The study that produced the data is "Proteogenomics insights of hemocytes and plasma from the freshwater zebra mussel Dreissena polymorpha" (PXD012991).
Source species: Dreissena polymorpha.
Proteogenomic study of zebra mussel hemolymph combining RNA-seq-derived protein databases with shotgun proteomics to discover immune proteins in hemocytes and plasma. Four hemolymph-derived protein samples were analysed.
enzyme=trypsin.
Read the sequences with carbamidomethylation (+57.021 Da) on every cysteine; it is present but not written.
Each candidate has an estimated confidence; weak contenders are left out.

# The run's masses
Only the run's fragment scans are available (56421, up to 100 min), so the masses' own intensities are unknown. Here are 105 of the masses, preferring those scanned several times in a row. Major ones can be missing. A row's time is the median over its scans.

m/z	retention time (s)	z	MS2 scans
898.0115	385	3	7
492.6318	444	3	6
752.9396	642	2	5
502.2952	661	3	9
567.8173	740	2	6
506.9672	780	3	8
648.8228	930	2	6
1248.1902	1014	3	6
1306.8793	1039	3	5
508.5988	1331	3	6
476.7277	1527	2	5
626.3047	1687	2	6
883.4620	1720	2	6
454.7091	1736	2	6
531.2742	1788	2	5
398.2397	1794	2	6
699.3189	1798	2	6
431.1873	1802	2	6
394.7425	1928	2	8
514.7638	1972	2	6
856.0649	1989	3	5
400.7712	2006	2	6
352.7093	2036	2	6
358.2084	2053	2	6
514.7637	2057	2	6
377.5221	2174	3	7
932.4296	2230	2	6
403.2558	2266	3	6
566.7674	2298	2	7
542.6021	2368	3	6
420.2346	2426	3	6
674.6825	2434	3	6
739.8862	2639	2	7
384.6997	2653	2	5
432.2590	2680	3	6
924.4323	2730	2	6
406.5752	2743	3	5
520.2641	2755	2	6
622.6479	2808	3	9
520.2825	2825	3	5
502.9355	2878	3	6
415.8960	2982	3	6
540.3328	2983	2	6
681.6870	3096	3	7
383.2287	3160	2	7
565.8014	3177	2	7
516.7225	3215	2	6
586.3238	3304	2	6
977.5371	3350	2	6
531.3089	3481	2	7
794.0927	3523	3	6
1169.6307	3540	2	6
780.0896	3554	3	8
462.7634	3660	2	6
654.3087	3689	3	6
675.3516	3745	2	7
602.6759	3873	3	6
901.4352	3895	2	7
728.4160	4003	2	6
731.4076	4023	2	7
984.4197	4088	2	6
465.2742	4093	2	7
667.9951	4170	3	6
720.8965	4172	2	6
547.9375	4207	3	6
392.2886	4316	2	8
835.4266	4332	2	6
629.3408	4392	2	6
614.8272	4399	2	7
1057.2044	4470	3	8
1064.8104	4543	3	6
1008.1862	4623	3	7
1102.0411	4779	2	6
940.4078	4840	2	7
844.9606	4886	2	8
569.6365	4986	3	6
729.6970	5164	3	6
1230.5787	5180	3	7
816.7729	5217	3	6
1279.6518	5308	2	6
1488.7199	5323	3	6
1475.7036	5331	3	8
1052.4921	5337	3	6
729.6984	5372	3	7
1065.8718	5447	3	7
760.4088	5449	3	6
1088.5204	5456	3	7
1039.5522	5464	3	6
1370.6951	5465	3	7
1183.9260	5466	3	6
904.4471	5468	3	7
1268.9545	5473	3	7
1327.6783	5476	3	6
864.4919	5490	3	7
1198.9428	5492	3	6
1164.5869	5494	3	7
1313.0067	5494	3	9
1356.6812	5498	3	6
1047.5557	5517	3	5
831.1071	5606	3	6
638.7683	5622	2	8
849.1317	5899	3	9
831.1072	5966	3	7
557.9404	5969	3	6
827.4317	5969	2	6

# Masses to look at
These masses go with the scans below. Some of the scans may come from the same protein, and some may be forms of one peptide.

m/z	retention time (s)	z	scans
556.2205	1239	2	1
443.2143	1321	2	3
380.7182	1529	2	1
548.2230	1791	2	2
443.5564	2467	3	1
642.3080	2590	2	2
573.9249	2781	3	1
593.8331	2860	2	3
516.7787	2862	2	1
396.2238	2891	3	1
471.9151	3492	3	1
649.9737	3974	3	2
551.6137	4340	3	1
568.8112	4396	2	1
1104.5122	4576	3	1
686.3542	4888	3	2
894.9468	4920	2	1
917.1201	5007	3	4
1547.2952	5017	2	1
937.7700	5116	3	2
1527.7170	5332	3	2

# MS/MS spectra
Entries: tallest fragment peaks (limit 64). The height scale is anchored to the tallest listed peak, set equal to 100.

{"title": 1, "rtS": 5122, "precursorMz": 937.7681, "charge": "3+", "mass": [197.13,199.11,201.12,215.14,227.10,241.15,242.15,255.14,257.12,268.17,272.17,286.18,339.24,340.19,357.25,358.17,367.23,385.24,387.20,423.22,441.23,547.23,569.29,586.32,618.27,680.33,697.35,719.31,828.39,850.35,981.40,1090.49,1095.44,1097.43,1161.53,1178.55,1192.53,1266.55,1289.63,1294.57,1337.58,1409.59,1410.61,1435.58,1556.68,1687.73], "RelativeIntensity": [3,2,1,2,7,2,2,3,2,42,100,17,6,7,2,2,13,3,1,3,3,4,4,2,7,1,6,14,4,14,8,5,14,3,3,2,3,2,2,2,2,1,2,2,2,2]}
Peak assignments: no assignments
Peptide call: no confident match

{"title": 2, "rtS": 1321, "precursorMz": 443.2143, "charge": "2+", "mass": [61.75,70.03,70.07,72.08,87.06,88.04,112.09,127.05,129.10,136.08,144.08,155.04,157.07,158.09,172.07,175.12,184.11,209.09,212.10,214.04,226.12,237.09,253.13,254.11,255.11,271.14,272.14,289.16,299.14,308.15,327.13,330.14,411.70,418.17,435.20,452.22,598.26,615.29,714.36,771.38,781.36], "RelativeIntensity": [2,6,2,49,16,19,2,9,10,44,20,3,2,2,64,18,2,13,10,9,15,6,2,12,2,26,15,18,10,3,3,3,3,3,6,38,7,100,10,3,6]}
Peak assignments:
615.29	y4
172.07	b2
72.08	V immonium
136.08	Y immonium
452.22	y3
271.14	b3
144.08	a2
175.12	y1
289.16	y2
87.06	a1
272.14	y2-17
254.11	b3-17
714.36	y5
299.14	YY-28 internal
598.26	y4-17
435.20	y3-17
771.38	y6
327.13	YY internal
155.04	b2-17
308.15	y4^2+
253.13	b3-18
158.09	y1-17
112.09	R-17 immonium
Peptide call: NGVYYNR
Probability correct: 0.99
From: Peptidase C1A papain C-terminal domain-containing protein (DPMN_152317, A0A9D4FH91)

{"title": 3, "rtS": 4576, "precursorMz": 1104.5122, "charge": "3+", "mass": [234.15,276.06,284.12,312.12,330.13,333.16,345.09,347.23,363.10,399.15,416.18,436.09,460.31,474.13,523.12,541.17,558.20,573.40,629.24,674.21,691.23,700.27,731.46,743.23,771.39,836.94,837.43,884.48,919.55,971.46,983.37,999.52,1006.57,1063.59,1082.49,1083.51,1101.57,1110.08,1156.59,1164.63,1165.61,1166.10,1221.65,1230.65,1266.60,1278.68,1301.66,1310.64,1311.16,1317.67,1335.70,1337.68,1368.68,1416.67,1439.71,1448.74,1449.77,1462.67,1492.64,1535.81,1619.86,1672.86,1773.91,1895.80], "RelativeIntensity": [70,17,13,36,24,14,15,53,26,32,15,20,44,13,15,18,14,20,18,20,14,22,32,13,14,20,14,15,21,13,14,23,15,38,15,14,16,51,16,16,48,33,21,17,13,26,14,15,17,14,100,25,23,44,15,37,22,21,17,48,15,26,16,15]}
Peak assignments: no assignments
Peptide call: no peptide assigned

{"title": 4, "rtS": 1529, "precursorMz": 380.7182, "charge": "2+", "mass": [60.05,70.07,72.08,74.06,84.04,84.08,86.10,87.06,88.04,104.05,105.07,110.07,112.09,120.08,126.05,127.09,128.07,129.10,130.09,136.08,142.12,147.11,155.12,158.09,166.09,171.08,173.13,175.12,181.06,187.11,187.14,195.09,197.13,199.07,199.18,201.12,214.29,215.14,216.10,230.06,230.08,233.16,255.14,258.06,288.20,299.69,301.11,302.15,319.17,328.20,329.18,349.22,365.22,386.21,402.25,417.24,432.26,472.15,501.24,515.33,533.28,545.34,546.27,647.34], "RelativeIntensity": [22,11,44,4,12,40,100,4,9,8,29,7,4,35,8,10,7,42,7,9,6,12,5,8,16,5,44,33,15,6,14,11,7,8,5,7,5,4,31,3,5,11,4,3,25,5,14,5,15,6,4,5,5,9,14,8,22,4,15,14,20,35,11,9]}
Peak assignments:
86.10	L/I immonium
545.34	y5
175.12	y1
216.10	b2
60.05	a1
432.26	y4
319.17	y3
84.04	Q-17 immonium
199.07	b2-17
158.09	y1-17
328.20	y6-18^2+
302.15	y3-17
329.18	b3
112.09	R-17 immonium
Peptide call: SQLLSGR
Probability correct: 0.30
Other contenders: SQLISGR 0.30
From: Sulfatase N-terminal domain-containing protein (DPMN_082370, A0A9D3Y7I1), if the peptide is right

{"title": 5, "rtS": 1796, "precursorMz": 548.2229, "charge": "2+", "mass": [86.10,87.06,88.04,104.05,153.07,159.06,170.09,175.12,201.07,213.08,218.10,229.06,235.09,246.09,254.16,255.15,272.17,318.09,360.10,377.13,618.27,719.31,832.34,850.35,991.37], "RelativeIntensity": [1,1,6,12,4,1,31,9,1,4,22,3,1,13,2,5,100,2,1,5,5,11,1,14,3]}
Peak assignments:
272.17	y2
218.10	a2
850.35	y7
246.09	b2
104.05	M immonium
719.31	y6
175.12	y1
88.04	D immonium
618.27	y5
255.15	y2-17
377.13	b3
229.06	b2-17
254.16	y2-18
832.34	y7-18
87.06	a1
360.10	b3-17
Peptide call: NMMTACDPR
Probability correct: 0.99
From: Tubulin beta chain (DPMN_108111, A0A9D4K8G6)

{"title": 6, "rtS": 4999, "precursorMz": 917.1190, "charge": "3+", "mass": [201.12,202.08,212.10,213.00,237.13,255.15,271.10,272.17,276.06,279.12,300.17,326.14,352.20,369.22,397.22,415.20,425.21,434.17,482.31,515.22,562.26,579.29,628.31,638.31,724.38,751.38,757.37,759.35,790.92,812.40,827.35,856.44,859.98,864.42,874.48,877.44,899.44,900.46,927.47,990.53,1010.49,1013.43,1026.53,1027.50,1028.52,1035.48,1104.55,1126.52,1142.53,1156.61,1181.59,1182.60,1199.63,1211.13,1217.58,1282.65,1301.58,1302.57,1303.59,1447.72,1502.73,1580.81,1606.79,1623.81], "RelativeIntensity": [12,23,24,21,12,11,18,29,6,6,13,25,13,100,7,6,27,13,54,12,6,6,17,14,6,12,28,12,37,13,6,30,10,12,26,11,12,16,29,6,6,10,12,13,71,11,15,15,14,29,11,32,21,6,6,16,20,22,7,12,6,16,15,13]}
Peak assignments:
369.22	y3
1028.52	y9
482.31	y4
1182.60	y10-17
856.44	y7
927.47	y8
272.17	y2
757.37	y6
425.21	PNNV internal
212.10	PN internal
202.08	b2
1199.63	y10
271.10	b3-18
1606.79	y14-17
1126.52	b9
300.17	WI internal
1623.81	y14
352.20	y3-17
434.17	b4-18
812.40	y14^2+
1026.53	y17^2+
255.15	y2-17
1181.59	y10-18
1013.43	b8
397.22	WIP internal
562.26	FVEW internal
1010.49	y9-18
827.35	b7
276.06	CD internal
415.20	VEW internal
Peptide call: NSSYFVEWIPNNVK[Carbamyl]TAVCDIPPR
Probability correct: 0.90
From: Tubulin beta chain (DPMN_108111, A0A9D4K8G6)

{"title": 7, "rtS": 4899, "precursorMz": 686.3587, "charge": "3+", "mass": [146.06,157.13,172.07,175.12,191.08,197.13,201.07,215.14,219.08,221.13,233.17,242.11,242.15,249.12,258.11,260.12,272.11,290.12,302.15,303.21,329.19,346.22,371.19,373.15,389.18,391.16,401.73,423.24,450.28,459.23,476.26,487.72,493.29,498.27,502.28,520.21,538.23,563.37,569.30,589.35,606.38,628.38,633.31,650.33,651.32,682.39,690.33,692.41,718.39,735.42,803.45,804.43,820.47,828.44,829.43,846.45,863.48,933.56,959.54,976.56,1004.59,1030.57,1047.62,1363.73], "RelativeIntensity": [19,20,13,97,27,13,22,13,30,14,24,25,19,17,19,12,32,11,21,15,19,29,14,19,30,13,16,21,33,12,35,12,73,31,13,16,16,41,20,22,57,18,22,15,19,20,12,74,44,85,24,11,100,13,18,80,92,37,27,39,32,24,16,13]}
Peak assignments:
175.12	y1
863.48	y6
735.42	y5
846.45	y6-17
493.29	y3
606.38	y4
718.39	y5-17
976.56	y7
476.26	y3-17
272.11	b3-18
219.08	b2
346.22	y2
959.54	y7-17
191.08	a2
242.11	SAT-18 internal
1030.57	y8-17
201.07	b2-18
633.31	b6-18
589.35	y4-17
423.24	y6-18^2+
651.32	b6
258.11	QE internal
242.15	IQ internal
373.15	b4-18
329.19	y2-17
249.12	TF internal
538.23	b5
221.13	TF-28 internal
172.07	GN internal
391.16	b4
260.12	SAT internal
690.33	b7-18
290.12	b3
Peptide call: MSATFIGNSTAIQELFK[Carbamyl]R
Probability correct: 0.90
From: Tubulin beta chain (DPMN_108111, A0A9D4K8G6)

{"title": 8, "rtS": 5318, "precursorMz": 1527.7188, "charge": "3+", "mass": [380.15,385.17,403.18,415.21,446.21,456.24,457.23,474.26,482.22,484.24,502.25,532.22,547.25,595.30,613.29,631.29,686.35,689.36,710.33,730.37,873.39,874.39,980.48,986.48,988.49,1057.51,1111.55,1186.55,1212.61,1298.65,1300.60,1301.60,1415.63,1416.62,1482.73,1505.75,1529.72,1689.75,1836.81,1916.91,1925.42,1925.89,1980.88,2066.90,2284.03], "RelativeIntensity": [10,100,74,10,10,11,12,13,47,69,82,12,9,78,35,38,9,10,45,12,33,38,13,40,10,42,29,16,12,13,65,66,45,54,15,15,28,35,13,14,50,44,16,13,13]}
Peak assignments:
595.30	y4
1301.60	y10 M+1
1300.60	y10
482.22	y3
1415.63	y11
710.33	y5
1057.51	y8
986.48	y7
874.39	y6 M+1
873.39	y6
1186.55	y9
456.24	LVEN internal
415.21	SVVE internal
446.21	PYNA internal
Peptide call: VSDSVVEPYNATLSVHQLVENTDETYCIDNEALYDICFR via the M+2 peak
Probability correct: 0.25
Other contenders: VSDSVVEPYNATLSVHQLVENTDETYCIDN[Deamidated]EALYDICFR via the M+1 peak 0.25
From: a variant or close relative of Tubulin beta chain (DPMN_108111, A0A9D4K8G6), if the peptide is right

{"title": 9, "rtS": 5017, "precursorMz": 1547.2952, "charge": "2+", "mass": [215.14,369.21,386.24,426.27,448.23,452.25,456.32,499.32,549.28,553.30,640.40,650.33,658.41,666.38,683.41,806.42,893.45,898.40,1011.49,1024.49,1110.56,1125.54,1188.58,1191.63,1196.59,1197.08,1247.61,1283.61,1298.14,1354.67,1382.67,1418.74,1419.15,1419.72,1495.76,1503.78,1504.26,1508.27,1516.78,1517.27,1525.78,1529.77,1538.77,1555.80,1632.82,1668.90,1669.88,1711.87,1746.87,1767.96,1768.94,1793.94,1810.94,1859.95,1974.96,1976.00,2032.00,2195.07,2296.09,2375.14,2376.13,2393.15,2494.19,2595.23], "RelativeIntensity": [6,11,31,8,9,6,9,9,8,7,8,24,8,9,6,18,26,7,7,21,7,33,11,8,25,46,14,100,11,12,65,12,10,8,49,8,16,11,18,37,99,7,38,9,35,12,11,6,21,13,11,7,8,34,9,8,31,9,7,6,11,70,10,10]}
Peak assignments:
1283.61	y12
2393.15	y22
1382.67	y13
1495.76	y14
1197.08	y22^2+
1538.77	p-17^2+
1632.82	y15
1859.95	y17
1125.54	y10
386.24	b3
2032.00	y19
893.45	y8
1196.59	y11
650.33	y5
1746.87	y16
1024.49	y9
806.42	y7
1247.61	y23^2+
1354.67	y25^2+
369.21	b3-17
1188.58	y22-17^2+
2376.13	y22-17
1298.14	y24^2+
2494.19	y23
2595.23	y24
2195.07	y20
499.32	b4
1974.96	y18
448.23	y3
1810.94	b16
549.28	y4
2296.09	y21
1793.94	b16-17
2375.14	y22-18
215.14	b2
1711.87	b15
683.41	b6-18
Peptide call: TLK[Carbamyl]LTTPTYGDLNHLVSATMSGVTTCLR
Probability correct: 0.90
From: Tubulin beta chain (DPMN_108111, A0A9D4K8G6)

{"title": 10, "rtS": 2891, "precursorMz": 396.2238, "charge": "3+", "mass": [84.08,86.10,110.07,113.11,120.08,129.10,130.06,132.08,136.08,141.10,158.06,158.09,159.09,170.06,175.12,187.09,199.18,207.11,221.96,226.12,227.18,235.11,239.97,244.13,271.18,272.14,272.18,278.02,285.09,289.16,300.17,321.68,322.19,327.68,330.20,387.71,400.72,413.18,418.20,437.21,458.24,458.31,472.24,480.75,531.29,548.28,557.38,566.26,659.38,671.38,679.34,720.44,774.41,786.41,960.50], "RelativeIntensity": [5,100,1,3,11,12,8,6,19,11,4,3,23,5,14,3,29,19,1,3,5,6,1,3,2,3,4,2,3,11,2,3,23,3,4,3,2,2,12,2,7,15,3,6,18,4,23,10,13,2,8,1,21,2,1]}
Peak assignments:
86.10	L/I immonium
199.18	a2
159.09	W immonium
774.41	y6
531.29	y4
175.12	y1
659.38	y5
418.20	y3
289.16	y2
480.75	y7^2+
227.18	b2
84.08	K-17 immonium
272.18	LW-28 internal
330.20	y5^2+
244.13	DK internal
472.24	y7-17^2+
387.71	y6^2+
158.09	y1-17
321.68	y5-17^2+
272.14	y2-17
300.17	LW internal
960.50	y7
Peptide call: ILWDKIENR
Probability correct: 0.99
From: Protein kinase C (DPMN_041170, A0A9D4HTP5)

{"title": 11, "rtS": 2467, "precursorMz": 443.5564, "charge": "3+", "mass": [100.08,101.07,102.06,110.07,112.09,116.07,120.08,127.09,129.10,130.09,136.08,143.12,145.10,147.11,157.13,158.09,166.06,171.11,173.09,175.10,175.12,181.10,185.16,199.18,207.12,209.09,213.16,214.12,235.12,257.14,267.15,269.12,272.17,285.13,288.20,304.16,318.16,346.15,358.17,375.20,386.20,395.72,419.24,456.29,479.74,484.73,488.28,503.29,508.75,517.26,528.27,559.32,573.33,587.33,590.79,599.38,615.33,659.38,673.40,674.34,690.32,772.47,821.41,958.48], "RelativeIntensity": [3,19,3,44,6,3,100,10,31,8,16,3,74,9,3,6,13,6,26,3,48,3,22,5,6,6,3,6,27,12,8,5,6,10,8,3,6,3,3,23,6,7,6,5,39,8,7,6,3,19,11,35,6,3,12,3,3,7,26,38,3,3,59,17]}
Peak assignments:
120.08	F immonium
145.10	a2
821.41	y7
175.12	y1
110.07	H immonium
479.74	y8^2+
674.34	y6
559.32	y5
235.12	PH internal
173.09	b2
375.20	y3
958.48	y8
257.14	HF-28 internal
528.27	y9^2+
285.13	HF internal
488.28	y4
158.09	y1-17
207.12	PH-28 internal
112.09	R-17 immonium
102.06	E immonium
304.16	y2
358.17	y3-17
Peptide call: TATPHFDALAER
Probability correct: 0.99
From: Ectonucleotide pyrophosphatase/phosphodiesterase family member 5 (DPMN_032503, A0A9D4RKB4)

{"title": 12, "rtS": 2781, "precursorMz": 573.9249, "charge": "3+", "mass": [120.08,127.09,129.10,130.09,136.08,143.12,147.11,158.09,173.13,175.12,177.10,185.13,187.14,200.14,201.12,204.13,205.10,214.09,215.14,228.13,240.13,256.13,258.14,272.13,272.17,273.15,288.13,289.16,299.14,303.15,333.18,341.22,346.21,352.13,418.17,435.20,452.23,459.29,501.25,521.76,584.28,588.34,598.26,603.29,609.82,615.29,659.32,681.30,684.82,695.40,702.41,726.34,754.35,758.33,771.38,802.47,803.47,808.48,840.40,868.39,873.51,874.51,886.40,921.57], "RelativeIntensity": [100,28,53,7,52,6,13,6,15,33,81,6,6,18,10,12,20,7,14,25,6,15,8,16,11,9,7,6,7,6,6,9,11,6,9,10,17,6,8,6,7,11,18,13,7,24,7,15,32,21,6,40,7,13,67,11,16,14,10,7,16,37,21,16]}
Compared with scan 2, the neutral mass is about 834.34 Da heavier. Shared peaks include that scan's y1, y2, y3, y4 and y6.
Peak assignments:
120.08	F immonium
177.10	a2
771.38	y6
136.08	Y immonium
726.34	y11-64^2+
175.12	y1
684.82	y10^2+
615.29	y4
886.40	y7
205.10	b2
598.26	y4-17
452.23	y3
272.13	y2-17
758.33	y11^2+
603.29	y9^2+
435.20	y3-17
754.35	y6-17
288.13	b3-64
521.76	y8^2+
289.16	y2
158.09	y1-17
352.13	b3
Peptide call: GFM[Oxidation]YYRN[Deamidated]GVYYNR
Probability correct: 0.99
From: Peptidase C1A papain C-terminal domain-containing protein (DPMN_152317, A0A9D4FH91)

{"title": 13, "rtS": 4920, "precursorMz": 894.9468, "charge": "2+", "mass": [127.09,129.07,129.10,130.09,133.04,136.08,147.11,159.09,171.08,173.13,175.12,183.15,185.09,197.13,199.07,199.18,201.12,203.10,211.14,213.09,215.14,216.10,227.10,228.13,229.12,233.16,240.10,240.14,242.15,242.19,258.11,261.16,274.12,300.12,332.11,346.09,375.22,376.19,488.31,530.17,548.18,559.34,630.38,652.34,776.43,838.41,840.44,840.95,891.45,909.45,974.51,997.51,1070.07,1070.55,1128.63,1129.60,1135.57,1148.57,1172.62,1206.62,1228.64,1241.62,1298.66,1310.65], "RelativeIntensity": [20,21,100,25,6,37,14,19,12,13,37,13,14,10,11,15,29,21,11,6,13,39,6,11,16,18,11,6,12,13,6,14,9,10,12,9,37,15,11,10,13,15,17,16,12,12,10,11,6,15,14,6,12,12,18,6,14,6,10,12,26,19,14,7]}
Peak assignments:
375.22	y3
203.10	b2
1128.63	y10
630.38	y6
229.12	y2-18
559.34	y5
185.09	b2-18
548.18	b5
488.31	y4
530.17	b5-18
300.12	b3-18
Peptide call: TTDDDIEQQLAALKDL
Probability correct: 0.90
From: Charged multivesicular body protein 2b (DPMN_053972, A0A9D4CNN0)

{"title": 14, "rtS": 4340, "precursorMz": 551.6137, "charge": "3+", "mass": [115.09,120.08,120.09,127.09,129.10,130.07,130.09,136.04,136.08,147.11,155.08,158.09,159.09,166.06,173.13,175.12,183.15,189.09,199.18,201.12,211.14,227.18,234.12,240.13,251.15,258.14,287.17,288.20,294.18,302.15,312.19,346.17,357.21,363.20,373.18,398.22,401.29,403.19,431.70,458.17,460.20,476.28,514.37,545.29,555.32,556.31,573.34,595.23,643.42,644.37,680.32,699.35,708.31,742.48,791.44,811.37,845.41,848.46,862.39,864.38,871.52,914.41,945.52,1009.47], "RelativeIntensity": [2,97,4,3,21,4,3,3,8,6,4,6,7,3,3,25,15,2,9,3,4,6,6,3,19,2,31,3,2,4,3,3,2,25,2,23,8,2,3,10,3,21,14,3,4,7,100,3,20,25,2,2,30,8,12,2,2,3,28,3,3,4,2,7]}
Peak assignments:
573.34	y5
120.08	F immonium
287.17	y5^2+
644.37	y6
175.12	y1
363.20	y3
398.22	b3
476.28	y4
251.15	b2
183.15	PL-28 internal
136.08	Y immonium
1009.47	b8
556.31	y5-17
158.09	y1-17
155.08	PG internal
555.32	y5-18
211.14	PL internal
312.19	PLT internal
545.29	b4
346.17	y3-17
127.09	PG-28 internal
189.09	TS internal
294.18	PLT-18 internal
Peptide call: LHFFM[Oxidation]PGYAPLTSR
Probability correct: 0.99
From: a variant or close relative of Tubulin beta chain (DPMN_108111, A0A9D4K8G6)

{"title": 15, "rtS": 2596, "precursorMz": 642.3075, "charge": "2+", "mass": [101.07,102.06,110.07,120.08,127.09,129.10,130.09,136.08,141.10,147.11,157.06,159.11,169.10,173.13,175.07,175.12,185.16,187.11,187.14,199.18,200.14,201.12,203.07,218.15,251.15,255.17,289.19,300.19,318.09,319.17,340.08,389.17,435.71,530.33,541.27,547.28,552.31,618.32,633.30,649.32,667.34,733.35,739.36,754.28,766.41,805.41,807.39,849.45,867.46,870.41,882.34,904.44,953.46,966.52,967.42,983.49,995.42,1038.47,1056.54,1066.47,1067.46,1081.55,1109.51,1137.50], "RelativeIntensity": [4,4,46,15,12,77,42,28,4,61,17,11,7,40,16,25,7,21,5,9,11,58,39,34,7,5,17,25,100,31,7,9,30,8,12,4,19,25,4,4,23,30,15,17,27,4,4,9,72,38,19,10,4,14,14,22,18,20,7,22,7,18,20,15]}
Peak assignments: no assignments
Peptide call: unidentified

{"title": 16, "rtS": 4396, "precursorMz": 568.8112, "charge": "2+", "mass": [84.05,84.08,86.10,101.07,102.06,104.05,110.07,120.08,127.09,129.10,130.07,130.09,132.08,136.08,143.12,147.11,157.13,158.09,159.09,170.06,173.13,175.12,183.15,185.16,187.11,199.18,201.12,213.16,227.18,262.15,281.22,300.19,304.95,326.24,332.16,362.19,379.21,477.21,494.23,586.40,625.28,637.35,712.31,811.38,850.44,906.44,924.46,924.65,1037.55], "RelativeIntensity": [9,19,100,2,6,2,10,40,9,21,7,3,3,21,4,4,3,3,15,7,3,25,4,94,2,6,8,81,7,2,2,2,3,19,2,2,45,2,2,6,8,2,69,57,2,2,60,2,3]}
Peak assignments:
86.10	L/I immonium
185.16	a2
213.16	b2
712.31	y6
924.46	y8
811.38	y7
379.21	y3
120.08	F immonium
175.12	y1
326.24	b3
625.28	y5
227.18	LL internal
199.18	LL-28 internal
158.09	y1-17
1037.55	y9
300.19	LVS internal
362.19	y3-17
494.23	y4
477.21	y4-17
187.11	VS internal
104.05	M immonium
Peptide call: VLLVSMDGFR
Probability correct: 0.99
From: Ectonucleotide pyrophosphatase/phosphodiesterase family member 5 (DPMN_032503, A0A9D4RKB4)

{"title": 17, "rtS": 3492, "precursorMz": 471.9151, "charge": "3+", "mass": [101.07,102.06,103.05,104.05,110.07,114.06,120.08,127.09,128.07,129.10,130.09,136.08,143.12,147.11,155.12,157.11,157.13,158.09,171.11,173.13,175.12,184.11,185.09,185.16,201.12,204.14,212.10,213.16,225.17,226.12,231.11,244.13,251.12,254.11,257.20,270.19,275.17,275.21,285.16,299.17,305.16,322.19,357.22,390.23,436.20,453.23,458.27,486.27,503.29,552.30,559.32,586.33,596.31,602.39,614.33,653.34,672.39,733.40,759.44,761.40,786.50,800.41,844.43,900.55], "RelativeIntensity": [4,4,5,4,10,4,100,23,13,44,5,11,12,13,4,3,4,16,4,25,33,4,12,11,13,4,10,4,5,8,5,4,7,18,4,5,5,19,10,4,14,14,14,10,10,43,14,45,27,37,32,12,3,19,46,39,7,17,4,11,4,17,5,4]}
Peak assignments:
120.08	F immonium
614.33	b5
486.27	b4
453.23	y3
653.34	y5
552.30	y4
175.12	y1
173.13	IS-28 internal
127.09	b2-17^2+
733.40	a6
800.41	y6
158.09	y1-17
357.22	b3
322.19	y2
305.16	y2-17
458.27	a4
201.12	IS internal
586.33	a5
761.40	b6
436.20	y3-17
231.11	VM internal
270.19	b2
844.43	b7-18
104.05	M immonium
101.07	Q immonium
102.06	E immonium
157.11	y1-18
Peptide call: RISEQFTVMFR
Probability correct: 0.99
From: Tubulin beta chain (DPMN_108111, A0A9D4K8G6)

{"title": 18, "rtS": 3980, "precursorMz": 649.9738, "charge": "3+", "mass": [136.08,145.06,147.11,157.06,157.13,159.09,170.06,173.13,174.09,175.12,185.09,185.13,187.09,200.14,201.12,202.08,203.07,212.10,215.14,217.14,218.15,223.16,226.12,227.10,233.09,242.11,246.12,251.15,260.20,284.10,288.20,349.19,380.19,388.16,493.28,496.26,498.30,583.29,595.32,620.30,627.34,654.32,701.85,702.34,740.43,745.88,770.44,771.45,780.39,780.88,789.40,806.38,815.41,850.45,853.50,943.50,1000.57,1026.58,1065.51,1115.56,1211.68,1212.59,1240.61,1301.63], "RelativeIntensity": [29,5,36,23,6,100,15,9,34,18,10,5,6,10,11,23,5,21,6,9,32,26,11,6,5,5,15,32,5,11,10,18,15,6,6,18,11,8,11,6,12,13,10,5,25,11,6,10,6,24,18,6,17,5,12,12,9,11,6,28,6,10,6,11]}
Peak assignments:
159.09	W immonium
147.11	y1
174.09	a2
218.15	y2
136.08	Y immonium
1115.56	y10
780.88	y14^2+
202.08	b2
349.19	y3
496.26	y4
815.41	y7
943.50	y8
1301.63	y11
201.12	y2-17
595.32	y5
200.14	y2-18
701.85	y12^2+
388.16	b3
Peptide call: NSWGTTWGDKGYVFMAK
Probability correct: 0.99
From: Peptidase C1A papain C-terminal domain-containing protein (DPMN_152317, A0A9D4FH91)

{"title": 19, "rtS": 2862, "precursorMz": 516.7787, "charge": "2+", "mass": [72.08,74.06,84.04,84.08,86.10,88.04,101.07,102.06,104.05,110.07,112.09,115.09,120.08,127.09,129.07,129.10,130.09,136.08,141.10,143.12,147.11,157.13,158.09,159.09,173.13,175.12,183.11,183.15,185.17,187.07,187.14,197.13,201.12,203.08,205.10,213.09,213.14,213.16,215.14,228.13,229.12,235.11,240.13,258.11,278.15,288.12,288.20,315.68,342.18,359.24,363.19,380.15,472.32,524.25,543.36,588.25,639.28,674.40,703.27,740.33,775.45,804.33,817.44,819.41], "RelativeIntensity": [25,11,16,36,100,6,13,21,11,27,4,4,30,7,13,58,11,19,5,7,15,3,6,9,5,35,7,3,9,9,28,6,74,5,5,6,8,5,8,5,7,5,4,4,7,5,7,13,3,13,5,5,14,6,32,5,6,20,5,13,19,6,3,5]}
Peak assignments:
86.10	L/I immonium
175.12	y1
543.36	y5
102.06	E immonium
674.40	y6
775.45	y7
84.04	E-18 immonium
472.32	y4
129.07	b2
359.24	y3
101.07	a2
74.06	T immonium
104.05	M immonium
288.20	y2
158.09	y1-17
288.12	GET internal
258.11	b3
112.09	R-17 immonium
Peptide call: AGETMAIAIR
Probability correct: 0.99
From: Alpha-2-macroglobulin bait region domain-containing protein (DPMN_036569, A0A9D4MBR8)

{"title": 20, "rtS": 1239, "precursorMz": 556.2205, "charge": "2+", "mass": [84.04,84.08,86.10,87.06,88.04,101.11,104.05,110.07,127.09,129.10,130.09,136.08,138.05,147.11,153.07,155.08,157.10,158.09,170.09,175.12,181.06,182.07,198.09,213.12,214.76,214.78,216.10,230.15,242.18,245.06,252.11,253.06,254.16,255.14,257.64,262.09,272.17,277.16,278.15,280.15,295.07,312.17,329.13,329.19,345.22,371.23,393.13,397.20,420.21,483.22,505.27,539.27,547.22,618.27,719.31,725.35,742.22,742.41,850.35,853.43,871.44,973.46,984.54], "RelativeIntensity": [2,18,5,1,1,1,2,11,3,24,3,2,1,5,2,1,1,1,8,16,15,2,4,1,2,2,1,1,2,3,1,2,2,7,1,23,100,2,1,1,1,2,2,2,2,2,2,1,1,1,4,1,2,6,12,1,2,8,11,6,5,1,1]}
Relative to scan 5, this peptide measures about 16.00 Da heavier. Recurring here: scan 5's y1, y2, y5, y6 and y7. Shifted by that mass: scan 5's b2 to 262.09, b3 to 393.13.
Peak assignments:
272.17	y2
262.09	b2
175.12	y1
719.31	y6
850.35	y7
255.14	y2-17
618.27	y5
198.09	b2-64
245.06	b2-17
393.13	b3
254.16	y2-18
329.13	b3-64
104.05	M immonium
547.22	y4
87.06	a1
158.09	y1-17
88.04	D immonium
Peptide call: NM[Oxidation]MTACDPR
Probability correct: 0.99
From: Tubulin beta chain (DPMN_108111, A0A9D4K8G6)

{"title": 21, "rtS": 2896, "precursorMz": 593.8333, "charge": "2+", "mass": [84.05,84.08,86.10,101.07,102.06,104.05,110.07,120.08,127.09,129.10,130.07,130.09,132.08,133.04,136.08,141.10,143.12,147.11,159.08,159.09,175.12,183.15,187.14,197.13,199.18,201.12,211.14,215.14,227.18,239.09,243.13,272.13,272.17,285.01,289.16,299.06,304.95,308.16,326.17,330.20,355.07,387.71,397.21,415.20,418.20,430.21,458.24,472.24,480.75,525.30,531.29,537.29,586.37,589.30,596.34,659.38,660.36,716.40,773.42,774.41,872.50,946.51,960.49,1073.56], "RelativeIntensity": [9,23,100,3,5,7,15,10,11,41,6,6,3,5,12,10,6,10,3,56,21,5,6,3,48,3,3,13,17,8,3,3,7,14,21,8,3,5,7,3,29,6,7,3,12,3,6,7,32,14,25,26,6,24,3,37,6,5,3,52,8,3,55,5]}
The same neutral mass as scan 10, at another charge and at about the same time. The peaks in common include scan 10's y3, y4, y5, y5^2+, y6, y6^2+, y7 and y7^2+.
Peak assignments:
86.10	L/I immonium
159.09	W immonium
960.49	y7
774.41	y6
199.18	a2
659.38	y5
480.75	y7^2+
537.29	y8^2+
531.29	y4
84.08	K-17 immonium
289.16	y2
175.12	y1
227.18	b2
215.14	IE-28 internal
418.20	y3
84.05	E-18 immonium
472.24	y7-17^2+
387.71	y6^2+
102.06	E immonium
1073.56	y8
243.13	IE internal
415.20	LWD internal
330.20	y5^2+
430.21	WDK internal
Peptide call: ILWDKIENR
Probability correct: 0.99
From: Protein kinase C (DPMN_041170, A0A9D4HTP5)

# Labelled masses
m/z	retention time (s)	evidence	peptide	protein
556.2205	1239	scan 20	NM[Oxidation]MTACDPR	Tubulin beta chain (A0A9D4K8G6)
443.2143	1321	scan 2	NGVYYNR	Peptidase C1A papain C-terminal domain-containing protein (A0A9D4FH91)
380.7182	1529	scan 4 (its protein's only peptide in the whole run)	SQLLSGR (only a guess)	Sulfatase N-terminal domain-containing protein (A0A9D3Y7I1), if the peptide is right (rests on one peptide)
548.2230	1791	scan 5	NMMTACDPR	Tubulin beta chain (A0A9D4K8G6)
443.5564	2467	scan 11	TATPHFDALAER	Ectonucleotide pyrophosphatase/phosphodiesterase family member 5 (A0A9D4RKB4)
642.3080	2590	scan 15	unknown	-
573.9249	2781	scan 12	GFM[Oxidation]YYRN[Deamidated]GVYYNR	Peptidase C1A papain C-terminal domain-containing protein (A0A9D4FH91)
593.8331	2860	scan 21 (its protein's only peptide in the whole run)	ILWDKIENR	Protein kinase C (A0A9D4HTP5) (rests on one peptide)
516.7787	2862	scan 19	AGETMAIAIR	Alpha-2-macroglobulin bait region domain-containing protein (A0A9D4MBR8)
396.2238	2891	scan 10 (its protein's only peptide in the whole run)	ILWDKIENR	Protein kinase C (A0A9D4HTP5) (rests on one peptide)
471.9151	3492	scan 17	RISEQFTVMFR	Tubulin beta chain (A0A9D4K8G6)
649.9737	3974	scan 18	NSWGTTWGDKGYVFMAK	Peptidase C1A papain C-terminal domain-containing protein (A0A9D4FH91)
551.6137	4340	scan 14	LHFFM[Oxidation]PGYAPLTSR	a variant or close relative of Tubulin beta chain (A0A9D4K8G6)
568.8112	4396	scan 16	VLLVSMDGFR	Ectonucleotide pyrophosphatase/phosphodiesterase family member 5 (A0A9D4RKB4)
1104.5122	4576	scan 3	unknown	-
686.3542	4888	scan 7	MSATFIGNSTAIQELFK[Carbamyl]R	Tubulin beta chain (A0A9D4K8G6)
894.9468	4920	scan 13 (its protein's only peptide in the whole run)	TTDDDIEQQLAALKDL	Charged multivesicular body protein 2b (A0A9D4CNN0) (rests on one peptide)
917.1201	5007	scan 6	NSSYFVEWIPNNVK[Carbamyl]TAVCDIPPR	Tubulin beta chain (A0A9D4K8G6)
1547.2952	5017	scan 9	TLK[Carbamyl]LTTPTYGDLNHLVSATMSGVTTCLR	Tubulin beta chain (A0A9D4K8G6)
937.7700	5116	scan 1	unknown	-
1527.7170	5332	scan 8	VSDSVVEPYNATLSVHQLVENTDETYCIDNEALYDICFR via the M+2 peak (only a guess)	a variant or close relative of Tubulin beta chain (A0A9D4K8G6), if the peptide is right

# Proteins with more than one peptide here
- Scans 2, 12 and 18: 3 peptides of Peptidase C1A papain C-terminal domain-containing protein (DPMN_152317, A0A9D4FH91). These scans cover residues 73-85 and 113-129 of its 146 residues.
- Scans 5, 6, 7, 9, 14, 17 and 20: 6 peptides of Tubulin beta chain (DPMN_108111, A0A9D4K8G6) or of its close relatives. Scan 8 may belong here too.
- Scans 11 and 16: 2 peptides of Ectonucleotide pyrophosphatase/phosphodiesterase family member 5 (DPMN_032503, A0A9D4RKB4). These scans cover residues 22-31 and 38-49 of its 424 residues.